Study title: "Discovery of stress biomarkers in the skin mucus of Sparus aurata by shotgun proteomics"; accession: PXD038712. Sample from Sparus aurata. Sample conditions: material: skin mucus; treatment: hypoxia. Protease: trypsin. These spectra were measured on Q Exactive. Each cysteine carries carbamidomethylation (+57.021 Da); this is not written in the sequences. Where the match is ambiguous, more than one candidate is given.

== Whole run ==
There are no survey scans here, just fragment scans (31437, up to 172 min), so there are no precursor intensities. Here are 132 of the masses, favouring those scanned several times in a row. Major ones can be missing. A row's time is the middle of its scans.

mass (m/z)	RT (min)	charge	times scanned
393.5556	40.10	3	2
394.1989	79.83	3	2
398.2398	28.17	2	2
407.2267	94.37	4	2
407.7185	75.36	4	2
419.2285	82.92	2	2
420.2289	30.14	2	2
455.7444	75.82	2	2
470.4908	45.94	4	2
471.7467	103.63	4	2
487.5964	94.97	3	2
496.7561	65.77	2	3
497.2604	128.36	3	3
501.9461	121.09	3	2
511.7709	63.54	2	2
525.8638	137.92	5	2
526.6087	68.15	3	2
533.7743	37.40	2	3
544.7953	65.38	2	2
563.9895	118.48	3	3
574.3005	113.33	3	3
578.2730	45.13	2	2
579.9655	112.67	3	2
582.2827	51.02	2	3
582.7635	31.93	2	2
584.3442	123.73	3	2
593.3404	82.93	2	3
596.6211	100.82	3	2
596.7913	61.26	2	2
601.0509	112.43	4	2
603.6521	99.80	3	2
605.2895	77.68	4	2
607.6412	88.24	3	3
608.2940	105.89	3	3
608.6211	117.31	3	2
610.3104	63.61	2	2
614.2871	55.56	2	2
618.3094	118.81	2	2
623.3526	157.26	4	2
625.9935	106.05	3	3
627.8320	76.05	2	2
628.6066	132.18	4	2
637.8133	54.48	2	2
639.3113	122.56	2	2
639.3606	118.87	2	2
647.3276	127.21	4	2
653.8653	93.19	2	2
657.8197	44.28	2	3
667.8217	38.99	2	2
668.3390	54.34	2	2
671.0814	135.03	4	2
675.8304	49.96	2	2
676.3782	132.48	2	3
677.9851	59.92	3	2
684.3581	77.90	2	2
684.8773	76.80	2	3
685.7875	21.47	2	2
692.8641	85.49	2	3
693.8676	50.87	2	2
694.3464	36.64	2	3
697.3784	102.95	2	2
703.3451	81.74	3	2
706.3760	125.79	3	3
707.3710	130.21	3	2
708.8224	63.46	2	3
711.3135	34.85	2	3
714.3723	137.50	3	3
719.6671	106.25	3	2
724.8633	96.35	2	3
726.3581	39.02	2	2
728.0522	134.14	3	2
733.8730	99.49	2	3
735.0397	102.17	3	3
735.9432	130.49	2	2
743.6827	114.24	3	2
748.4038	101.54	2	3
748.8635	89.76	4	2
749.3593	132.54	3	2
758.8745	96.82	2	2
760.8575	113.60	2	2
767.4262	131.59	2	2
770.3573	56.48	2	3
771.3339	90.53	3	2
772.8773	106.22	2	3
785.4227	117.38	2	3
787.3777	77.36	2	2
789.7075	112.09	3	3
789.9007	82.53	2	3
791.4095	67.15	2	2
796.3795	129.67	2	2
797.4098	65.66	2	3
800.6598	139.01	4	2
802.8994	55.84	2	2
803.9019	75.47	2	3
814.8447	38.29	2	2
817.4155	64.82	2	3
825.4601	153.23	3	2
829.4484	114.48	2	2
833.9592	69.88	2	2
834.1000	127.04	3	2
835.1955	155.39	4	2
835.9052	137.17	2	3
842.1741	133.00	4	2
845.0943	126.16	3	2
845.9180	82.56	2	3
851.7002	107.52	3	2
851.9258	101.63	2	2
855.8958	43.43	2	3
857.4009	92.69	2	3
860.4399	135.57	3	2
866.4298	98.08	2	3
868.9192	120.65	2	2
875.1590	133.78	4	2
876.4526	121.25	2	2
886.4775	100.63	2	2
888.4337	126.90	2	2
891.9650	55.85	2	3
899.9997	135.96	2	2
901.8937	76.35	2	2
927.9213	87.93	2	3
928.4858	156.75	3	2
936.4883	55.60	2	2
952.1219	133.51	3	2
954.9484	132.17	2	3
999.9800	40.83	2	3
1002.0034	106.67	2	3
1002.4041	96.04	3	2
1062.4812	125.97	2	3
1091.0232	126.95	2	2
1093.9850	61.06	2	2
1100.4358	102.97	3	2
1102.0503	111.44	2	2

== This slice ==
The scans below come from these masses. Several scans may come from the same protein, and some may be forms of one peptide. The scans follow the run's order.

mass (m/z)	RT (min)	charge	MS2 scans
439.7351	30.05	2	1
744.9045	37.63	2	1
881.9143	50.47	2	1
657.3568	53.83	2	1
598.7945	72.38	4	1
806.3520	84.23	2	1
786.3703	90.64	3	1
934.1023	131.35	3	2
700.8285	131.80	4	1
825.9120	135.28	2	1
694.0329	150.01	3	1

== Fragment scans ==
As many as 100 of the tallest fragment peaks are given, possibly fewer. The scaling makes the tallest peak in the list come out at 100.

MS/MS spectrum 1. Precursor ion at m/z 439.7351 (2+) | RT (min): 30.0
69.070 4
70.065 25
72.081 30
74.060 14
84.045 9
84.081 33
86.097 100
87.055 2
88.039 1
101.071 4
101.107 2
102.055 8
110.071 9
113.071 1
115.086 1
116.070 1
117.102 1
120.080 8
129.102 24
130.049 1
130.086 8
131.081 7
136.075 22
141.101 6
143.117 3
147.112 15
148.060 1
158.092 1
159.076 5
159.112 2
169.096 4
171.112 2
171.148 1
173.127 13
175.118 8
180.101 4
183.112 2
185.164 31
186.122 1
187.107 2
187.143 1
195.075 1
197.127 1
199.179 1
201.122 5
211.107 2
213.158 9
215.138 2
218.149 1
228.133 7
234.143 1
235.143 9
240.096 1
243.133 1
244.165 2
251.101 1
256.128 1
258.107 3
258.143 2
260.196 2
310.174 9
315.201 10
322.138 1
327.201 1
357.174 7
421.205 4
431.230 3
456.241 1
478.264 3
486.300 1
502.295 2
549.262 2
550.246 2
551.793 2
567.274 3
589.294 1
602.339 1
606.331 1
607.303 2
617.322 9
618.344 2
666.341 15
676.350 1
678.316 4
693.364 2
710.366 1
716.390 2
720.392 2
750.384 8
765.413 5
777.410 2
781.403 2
Shortlist:
* TGIEYPAK 99%
Ion assignments: Imm-P at 70.07, a1 at 74.06, Imm-E-H2O at 84.05, Imm-K-NH3 at 84.08, Imm-L/I at 86.10, Imm-K at 101.11, Imm-E at 102.06, y1-H2O at 129.10, y1-NH3 at 130.09, a2 at 131.08, Imm-Y at 136.08, y1 at 147.11, b2 at 159.08, y2-NH3 at 201.12, y2 at 218.15, a3 at 244.17, y3 at 315.20, y4 at 478.26, y5-H2O at 589.29, y5 at 607.30, y6 at 720.39, y7 at 777.41

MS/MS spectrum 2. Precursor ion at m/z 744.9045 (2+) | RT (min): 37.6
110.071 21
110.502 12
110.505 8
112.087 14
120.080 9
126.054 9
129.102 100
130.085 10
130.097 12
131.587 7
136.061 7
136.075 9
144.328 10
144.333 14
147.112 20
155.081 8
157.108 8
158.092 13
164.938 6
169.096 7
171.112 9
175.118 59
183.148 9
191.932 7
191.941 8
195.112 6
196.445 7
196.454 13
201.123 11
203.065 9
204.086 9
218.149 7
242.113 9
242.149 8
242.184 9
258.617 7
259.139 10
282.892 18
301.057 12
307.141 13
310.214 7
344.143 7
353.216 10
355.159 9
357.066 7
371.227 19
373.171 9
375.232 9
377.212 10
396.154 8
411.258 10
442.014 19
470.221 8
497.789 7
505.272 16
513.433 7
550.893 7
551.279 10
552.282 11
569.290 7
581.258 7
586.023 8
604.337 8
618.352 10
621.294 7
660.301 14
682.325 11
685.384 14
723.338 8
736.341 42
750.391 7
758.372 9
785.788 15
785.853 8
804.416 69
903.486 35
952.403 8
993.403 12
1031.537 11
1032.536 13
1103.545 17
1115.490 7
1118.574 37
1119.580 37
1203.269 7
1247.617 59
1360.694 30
Shortlist:
* KLESQVGELQTTR 99%
Ion assignments: Imm-R-NH3 at 112.09, y1-H2O at 157.11, y1-NH3 at 158.09, y1 at 175.12, b2 at 242.18, y2-NH3 at 259.14, b3-H2O at 353.22, b3 at 371.23, y3 at 377.21, y4 at 505.27, y10-NH3 2+ at 551.28, b5-NH3 at 569.29, y5 at 618.35, b6 at 685.38, y7 at 804.42, y8 at 903.49, y9 at 1031.54, y9 isotope at 1032.54, y10 at 1118.57, y10 isotope at 1119.58, y11 at 1247.62, y12 at 1360.69

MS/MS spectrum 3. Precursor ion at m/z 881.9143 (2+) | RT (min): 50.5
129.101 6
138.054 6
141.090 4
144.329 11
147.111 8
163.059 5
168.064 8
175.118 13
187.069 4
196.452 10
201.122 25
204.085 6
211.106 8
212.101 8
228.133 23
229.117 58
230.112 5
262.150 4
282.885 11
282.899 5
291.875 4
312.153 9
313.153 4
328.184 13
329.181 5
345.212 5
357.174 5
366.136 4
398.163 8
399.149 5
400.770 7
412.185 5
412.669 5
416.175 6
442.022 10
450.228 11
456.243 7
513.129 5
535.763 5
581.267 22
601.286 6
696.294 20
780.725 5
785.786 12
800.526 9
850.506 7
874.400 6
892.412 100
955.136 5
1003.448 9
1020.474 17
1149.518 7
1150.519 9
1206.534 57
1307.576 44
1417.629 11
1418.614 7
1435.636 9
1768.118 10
Shortlist:
* VEVQTGEQPVDMSTSR 99%
Ion assignments: y1 at 175.12, GE internal at 187.07, a2 at 201.12, b2-H2O at 211.11, QT-H2O internal at 212.10, VQ internal at 228.13, b2 at 229.12, QT internal at 230.11, y2 at 262.15, PVD internal at 312.15, b3 at 328.18, VQT internal at 329.18, EVQ internal at 357.17, QTGE internal at 416.18, y4 at 450.23, b4 at 456.24, y5 at 581.27, y6 at 696.29, y8-H2O at 874.40, y8 at 892.41, y9-NH3 at 1003.45, y9 at 1020.47, y10 at 1149.52, y10 isotope at 1150.52, y11 at 1206.53, y12 at 1307.58, y13-H2O at 1417.63, y13-NH3 at 1418.61, y13 at 1435.64

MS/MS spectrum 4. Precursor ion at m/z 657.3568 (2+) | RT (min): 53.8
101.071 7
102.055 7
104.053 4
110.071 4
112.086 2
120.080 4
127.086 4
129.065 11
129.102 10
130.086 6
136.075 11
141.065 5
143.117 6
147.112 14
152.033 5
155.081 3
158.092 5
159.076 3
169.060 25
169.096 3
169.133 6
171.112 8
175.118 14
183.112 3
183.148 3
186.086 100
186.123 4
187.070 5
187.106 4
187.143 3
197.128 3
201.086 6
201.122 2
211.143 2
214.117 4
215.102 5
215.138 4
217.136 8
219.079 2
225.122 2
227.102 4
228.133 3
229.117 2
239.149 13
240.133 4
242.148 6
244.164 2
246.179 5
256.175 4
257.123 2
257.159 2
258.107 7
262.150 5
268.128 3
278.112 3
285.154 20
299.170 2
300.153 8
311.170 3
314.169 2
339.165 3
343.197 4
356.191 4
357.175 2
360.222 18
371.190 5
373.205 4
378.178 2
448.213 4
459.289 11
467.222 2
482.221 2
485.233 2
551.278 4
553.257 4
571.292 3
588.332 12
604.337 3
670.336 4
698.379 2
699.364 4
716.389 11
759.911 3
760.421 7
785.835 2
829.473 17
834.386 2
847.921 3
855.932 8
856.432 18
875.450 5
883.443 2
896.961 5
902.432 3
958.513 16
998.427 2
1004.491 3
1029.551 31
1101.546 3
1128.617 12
Shortlist:
* GQVAELQEVNVK 99%
Ion assignments: Imm-Q at 101.07, Imm-E at 102.06, y1-H2O at 129.10, y1-NH3 at 130.09, VA-CO internal at 143.12, y1 at 147.11, a2 at 158.09, b2-NH3 at 169.06, VA internal at 171.11, b2 at 186.09, VN-CO internal at 186.12, AE internal at 201.09, EV-CO internal at 201.12, VN internal at 214.12, QV internal at 228.13, EV internal at 229.12, LQ internal at 242.15, y2 at 246.18, a3 at 257.16, QE internal at 258.11, b3-NH3 at 268.13, b3 at 285.15, QVA internal at 299.17, VAE internal at 300.15, AEL internal at 314.17, b4-NH3 at 339.17, y3-NH3 at 343.20, b4 at 356.19, QEV internal at 357.18, y3 at 360.22, ELQ internal at 371.19, y4 at 459.29, b5-H2O at 467.22, b5 at 485.23, y5 at 588.33, y6-H2O at 698.38, y6-NH3 at 699.36, y6 at 716.39, y7 at 829.47, y8 at 958.51, y9 at 1029.55, y10 at 1128.62
Probably mixed in: ITPEDGVTTLNR/2 at m/z 658.35, with y1 at 175.12, b2 at 215.14, y5 at 604.34, y8 at 875.45, y9 at 1004.49, y10 at 1101.55

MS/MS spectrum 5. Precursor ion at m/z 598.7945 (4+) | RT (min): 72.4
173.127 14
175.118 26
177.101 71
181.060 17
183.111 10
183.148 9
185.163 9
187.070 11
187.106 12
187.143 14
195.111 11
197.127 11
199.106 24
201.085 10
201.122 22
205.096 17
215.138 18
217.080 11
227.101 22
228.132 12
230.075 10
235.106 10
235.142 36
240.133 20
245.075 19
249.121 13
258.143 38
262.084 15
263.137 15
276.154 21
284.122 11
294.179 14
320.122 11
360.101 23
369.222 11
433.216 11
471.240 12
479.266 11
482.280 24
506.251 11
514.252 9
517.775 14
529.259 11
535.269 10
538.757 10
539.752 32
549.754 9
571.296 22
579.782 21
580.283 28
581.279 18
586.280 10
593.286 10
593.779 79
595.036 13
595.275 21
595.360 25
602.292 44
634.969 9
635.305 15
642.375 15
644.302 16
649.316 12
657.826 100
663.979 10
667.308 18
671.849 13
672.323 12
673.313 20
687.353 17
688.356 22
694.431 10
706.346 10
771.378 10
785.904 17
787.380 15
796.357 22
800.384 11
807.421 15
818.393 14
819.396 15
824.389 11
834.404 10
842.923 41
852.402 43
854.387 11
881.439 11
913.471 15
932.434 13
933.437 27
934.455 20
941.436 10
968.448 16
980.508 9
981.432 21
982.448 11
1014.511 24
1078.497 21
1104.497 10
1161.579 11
Shortlist: not identified

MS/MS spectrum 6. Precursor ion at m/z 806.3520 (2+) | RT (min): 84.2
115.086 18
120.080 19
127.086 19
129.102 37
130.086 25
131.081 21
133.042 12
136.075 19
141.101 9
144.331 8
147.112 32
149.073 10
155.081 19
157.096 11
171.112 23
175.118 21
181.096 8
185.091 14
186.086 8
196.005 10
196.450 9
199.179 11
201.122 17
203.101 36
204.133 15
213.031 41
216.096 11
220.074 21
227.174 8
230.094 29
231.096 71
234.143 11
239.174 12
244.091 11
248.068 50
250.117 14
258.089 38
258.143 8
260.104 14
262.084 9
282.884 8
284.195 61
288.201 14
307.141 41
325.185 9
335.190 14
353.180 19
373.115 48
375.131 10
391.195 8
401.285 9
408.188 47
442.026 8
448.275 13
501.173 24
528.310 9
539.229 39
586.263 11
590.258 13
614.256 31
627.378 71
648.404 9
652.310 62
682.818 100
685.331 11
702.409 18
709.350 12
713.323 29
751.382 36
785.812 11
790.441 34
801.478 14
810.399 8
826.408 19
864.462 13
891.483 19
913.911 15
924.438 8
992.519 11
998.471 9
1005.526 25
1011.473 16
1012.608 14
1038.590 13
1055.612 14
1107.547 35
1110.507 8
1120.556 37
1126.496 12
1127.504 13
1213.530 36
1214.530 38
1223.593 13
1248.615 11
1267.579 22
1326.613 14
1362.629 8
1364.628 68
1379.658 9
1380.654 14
Shortlist:
* SCPCDQLVLMTCK 99%
Ion assignments: y1-H2O at 129.10, y1-NH3 at 130.09, Imm-C(cam) at 133.04, y1 at 147.11, a2 at 220.07, b2 at 248.07, y2 at 307.14, PCD internal at 373.12, y3 at 408.19, PCDQ internal at 501.17, y4 at 539.23, PCDQL internal at 614.26, y5 at 652.31, y11 2+ at 682.82, PCDQLV internal at 713.32, y6 at 751.38, y7 at 864.46, y8 at 992.52, y9 at 1107.55, y10 at 1267.58, y11 at 1364.63
Probably mixed in: TEMQDNTYPEILR/2 at m/z 805.38, with y1 at 175.12, b2 at 231.10, y2 at 288.20, y3 at 401.29, y5 at 627.38, y6 at 790.44, y7 at 891.48, y8 at 1005.53, y9 at 1120.56, y10 at 1248.62, y11 at 1379.66

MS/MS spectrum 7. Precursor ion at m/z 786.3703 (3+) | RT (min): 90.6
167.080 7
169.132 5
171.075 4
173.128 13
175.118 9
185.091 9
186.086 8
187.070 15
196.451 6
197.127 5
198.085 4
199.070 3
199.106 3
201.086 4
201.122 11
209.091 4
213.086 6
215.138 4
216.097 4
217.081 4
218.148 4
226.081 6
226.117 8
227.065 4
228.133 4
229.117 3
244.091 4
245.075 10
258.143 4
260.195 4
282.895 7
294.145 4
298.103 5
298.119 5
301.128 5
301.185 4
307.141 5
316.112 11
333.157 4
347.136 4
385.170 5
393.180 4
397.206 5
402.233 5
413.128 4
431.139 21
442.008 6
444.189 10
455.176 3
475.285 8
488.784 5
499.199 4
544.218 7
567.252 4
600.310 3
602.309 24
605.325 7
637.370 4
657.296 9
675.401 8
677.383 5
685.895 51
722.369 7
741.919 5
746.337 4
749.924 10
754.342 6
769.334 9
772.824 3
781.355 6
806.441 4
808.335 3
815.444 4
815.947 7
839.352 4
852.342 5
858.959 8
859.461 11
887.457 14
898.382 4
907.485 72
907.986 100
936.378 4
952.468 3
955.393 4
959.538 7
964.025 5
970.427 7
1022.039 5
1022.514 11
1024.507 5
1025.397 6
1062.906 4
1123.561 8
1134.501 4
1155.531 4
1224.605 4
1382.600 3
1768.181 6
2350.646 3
Shortlist:
* HYDQLQANYTTSEMTVSQLK 90%
Ion assignments: y2 at 260.20, b2 at 301.13, b6 2+ at 393.18, y4 at 475.29, b4 at 544.22, b9 2+ at 567.25, b5 at 657.30, y6 at 675.40, y7 at 806.44, b8 at 970.43, y9 at 1022.51, y10 at 1123.56, y11 at 1224.61

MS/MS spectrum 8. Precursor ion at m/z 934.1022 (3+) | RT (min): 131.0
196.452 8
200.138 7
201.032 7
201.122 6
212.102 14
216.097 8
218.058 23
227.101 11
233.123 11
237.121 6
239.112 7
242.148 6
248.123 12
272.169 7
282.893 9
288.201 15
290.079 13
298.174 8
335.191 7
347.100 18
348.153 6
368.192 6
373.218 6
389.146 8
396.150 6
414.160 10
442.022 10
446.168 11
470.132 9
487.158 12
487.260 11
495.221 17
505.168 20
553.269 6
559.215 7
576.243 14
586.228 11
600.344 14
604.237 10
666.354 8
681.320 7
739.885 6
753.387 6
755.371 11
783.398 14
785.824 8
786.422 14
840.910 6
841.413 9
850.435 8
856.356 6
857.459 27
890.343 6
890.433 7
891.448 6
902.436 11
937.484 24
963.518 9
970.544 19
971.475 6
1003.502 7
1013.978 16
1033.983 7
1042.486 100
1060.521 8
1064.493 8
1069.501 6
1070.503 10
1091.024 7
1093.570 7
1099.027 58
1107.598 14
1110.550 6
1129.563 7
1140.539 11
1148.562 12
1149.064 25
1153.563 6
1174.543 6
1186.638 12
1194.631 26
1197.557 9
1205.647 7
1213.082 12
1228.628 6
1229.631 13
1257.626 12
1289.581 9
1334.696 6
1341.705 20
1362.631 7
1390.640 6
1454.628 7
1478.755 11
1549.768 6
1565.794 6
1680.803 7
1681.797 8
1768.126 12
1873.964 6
Shortlist:
* SAGCEVIGCSVDSHFSHLAWINTPR 99%
Ion assignments: b3 at 216.10, GC internal at 218.06, y2 at 272.17, CE internal at 290.08, GCE internal at 347.10, y3 at 373.22, CEV internal at 389.15, GCEV internal at 446.17, b5-H2O at 487.16, y4 at 487.26, b5 at 505.17, a6 at 576.24, b6-H2O at 586.23, y5 at 600.34, b6 at 604.24, y12 2+ at 739.89, y13 2+ at 783.40, y6 at 786.42, y14 2+ at 840.91, y14 2+ isotope at 841.41, y7 at 857.46, y8 at 970.54, y17 2+ at 1013.98, y18 2+ at 1042.49, y19 2+ at 1099.03, y9 at 1107.60, y20 2+ at 1148.56, y20 2+ isotope at 1149.06, y10 at 1194.63, y21 2+ at 1213.08, y11 at 1341.71, y12 at 1478.76, y13 at 1565.79, y14 at 1680.80, y14 isotope at 1681.80

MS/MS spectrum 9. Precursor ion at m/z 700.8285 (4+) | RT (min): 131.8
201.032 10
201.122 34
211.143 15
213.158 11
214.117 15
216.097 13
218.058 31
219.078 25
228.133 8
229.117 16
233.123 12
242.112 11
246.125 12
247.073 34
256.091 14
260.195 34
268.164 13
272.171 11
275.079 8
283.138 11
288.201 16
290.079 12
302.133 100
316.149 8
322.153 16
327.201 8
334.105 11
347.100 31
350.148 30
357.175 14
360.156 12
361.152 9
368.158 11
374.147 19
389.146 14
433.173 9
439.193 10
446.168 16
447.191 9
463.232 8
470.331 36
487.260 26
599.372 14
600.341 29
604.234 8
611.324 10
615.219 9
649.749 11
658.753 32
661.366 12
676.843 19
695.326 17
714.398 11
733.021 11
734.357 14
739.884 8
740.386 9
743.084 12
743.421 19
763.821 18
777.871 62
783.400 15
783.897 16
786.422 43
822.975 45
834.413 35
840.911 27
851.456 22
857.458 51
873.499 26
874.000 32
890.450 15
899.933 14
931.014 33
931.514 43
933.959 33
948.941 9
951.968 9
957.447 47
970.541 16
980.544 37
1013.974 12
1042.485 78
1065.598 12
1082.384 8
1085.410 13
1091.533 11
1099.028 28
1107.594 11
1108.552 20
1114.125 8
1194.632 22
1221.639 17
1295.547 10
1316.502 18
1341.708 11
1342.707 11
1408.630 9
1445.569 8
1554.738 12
Same neutral mass as scan 8, in a different charge state. Recurring here: that scan's y10, y11, y12 2+, y13 2+, y14 2+, y17 2+, y18 2+ and y19 2+.
Shortlist:
* SAGCEVIGCSVDSHFSHLAWINTPR 99%
Ion assignments: b3 at 216.10, y2 at 272.17, GCE internal at 347.10, CEV internal at 389.15, VDSH internal at 439.19, GCEV internal at 446.17, y4 at 487.26, y5 at 600.34, b6 at 604.23, y18 3+ at 695.33, y19 3+ at 733.02, y12 2+ at 739.88, y12 2+ isotope at 740.39, y13 2+ at 783.40, y13 2+ isotope at 783.90, y6 at 786.42, y14 2+ at 840.91, y7 at 857.46, y15 2+ at 890.45, y16 2+ at 933.96, y8 at 970.54, y17 2+ at 1013.97, y18 2+ at 1042.49, y19 2+ at 1099.03, y9 at 1107.59, y10 at 1194.63, y11 at 1341.71, y11 isotope at 1342.71
Probably mixed in: SVDMLSDMLQEHDEPILK/3 at m/z 700.67, with y2 at 260.20, b3 at 302.13, b4 at 433.17, y4 at 470.33, y5 at 599.37, y6 at 714.40, y7 at 851.46, y9 at 1108.55, y10 at 1221.64, y13 at 1554.74

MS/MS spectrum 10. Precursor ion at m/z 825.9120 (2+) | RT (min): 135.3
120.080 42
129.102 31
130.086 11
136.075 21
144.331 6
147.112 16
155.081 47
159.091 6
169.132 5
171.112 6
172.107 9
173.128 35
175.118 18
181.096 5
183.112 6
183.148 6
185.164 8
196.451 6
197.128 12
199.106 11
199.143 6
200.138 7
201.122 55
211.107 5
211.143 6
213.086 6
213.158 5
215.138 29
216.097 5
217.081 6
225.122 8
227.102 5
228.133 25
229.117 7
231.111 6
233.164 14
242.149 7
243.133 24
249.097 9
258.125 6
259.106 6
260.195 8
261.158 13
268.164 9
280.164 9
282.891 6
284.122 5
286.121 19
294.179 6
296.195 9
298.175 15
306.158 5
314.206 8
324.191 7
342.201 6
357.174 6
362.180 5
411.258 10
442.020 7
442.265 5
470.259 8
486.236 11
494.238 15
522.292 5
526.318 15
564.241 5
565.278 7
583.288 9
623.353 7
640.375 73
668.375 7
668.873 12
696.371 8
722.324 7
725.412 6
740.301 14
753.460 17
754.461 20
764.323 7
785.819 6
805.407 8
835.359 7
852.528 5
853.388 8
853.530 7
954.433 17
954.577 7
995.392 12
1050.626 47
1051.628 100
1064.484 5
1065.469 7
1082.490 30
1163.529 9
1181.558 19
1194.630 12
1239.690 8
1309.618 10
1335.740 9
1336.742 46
Shortlist:
* ELVQVQTLMDSMTR 99%
Ion assignments: y1 at 175.12, a2 at 215.14, b2-H2O at 225.12, b2 at 243.13, a3 at 314.21, b3-H2O at 324.19, b3 at 342.20, a4 at 442.27, b4 at 470.26, y4 at 494.24, y6 at 740.30, y7 at 853.39, y8 at 954.43, y9-H2O at 1064.48, y9-NH3 at 1065.47, y9 at 1082.49, y10 at 1181.56, y11 at 1309.62
Probably mixed in: TVIPGMPTVIPPGLTR/2 at m/z 824.98, with b2 at 201.12, b4 at 411.26, y6 at 640.38, b7 at 696.37, y7 at 753.46, y8 at 852.53, y10 at 1050.63, y13 at 1335.74

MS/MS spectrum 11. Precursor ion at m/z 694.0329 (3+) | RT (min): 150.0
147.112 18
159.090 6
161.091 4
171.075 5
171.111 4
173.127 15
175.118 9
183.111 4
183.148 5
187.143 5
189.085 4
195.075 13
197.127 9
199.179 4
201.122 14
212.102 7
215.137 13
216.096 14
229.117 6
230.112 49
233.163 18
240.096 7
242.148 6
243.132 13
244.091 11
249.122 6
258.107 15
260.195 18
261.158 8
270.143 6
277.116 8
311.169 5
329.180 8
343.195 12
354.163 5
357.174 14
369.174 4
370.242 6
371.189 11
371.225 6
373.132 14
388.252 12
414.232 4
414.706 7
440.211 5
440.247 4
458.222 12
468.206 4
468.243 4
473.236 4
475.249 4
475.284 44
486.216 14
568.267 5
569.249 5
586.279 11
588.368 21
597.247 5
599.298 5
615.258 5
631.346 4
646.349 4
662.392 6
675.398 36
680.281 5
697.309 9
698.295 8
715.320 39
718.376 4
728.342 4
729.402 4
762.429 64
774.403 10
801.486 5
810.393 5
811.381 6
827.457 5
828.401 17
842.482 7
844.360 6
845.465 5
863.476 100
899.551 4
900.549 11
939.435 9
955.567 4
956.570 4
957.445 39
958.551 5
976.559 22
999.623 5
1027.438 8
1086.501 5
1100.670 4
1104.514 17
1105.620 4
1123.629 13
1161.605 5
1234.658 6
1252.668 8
Shortlist:
* TQLDQEIEFLTSSISQLK 99%
Ion assignments: y1 at 147.11, TS-CO internal at 161.09, TS-H2O internal at 171.08, SI-CO internal at 173.13, SI-H2O internal at 183.11, LT-CO internal at 187.14, TS internal at 189.09, LT-H2O internal at 197.13, SI internal at 201.12, b2-H2O at 212.10, LT internal at 215.14, SQ internal at 216.10, LD internal at 229.12, b2 at 230.11, FL-CO internal at 233.16, QE-H2O internal at 240.10, QL internal at 242.15, EI internal at 243.13, DQ internal at 244.09, EF-CO internal at 249.12, QE internal at 258.11, y2 at 260.20, FL internal at 261.16, EF internal at 277.12, ISQ-H2O internal at 311.17, ISQ internal at 329.18, b3 at 343.20, QLD internal at 357.17, y3-H2O at 370.24, QEI internal at 371.19, y3-NH3 at 371.23, DQE internal at 373.13, y3 at 388.25, b4-H2O at 440.21, b4 at 458.22, y4 at 475.28, LDQE internal at 486.22, b5-H2O at 568.27, b5-NH3 at 569.25, b5 at 586.28, y5 at 588.37, y6 at 675.40, b6-H2O at 697.31, b6-NH3 at 698.30, b6 at 715.32, y7 at 762.43, b7-H2O at 810.39, b7-NH3 at 811.38, b7 at 828.40, y8-H2O at 845.47, y8 at 863.48, b8-H2O at 939.44, b8 at 957.45, y9-H2O at 958.55, y9 at 976.56, b9-H2O at 1086.50, b9 at 1104.51, y10-H2O at 1105.62, y10 at 1123.63, y11-H2O at 1234.66, y11 at 1252.67

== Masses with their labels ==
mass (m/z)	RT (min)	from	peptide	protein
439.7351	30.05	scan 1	TGIEYPAK	US22 family protein (A0A671UJX4)
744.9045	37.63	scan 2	KLESQVGELQTTR	EEA1
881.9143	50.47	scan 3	VEVQTGEQPVDMSTSR	GATA-type domain-containing protein (A0A671WUK5)
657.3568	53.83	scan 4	GQVAELQEVNVK	EEA1
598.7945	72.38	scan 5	unknown	-
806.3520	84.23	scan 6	SCPCDQLVLMTCK	US22 family protein (A0A671UJX4)
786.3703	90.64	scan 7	HYDQLQANYTTSEMTVSQLK	a variant or close relative of EEA1
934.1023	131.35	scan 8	SAGCEVIGCSVDSHFSHLAWINTPR	prdx2
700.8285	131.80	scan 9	SAGCEVIGCSVDSHFSHLAWINTPR	prdx2
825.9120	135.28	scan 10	ELVQVQTLMDSMTR	EEA1
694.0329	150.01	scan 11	TQLDQEIEFLTSSISQLK	PFDN5

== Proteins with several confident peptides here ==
- Scans 1 and 6: 2 peptides of US22 family protein (LOC115579149, A0A671UJX4). These scans cover residues 73-85 and 110-117 of its 166 residues.
- Scans 2, 4, 7 and 10: 4 peptides of Early endosome antigen 1 (EEA1, A0A671X967) or of its close relatives.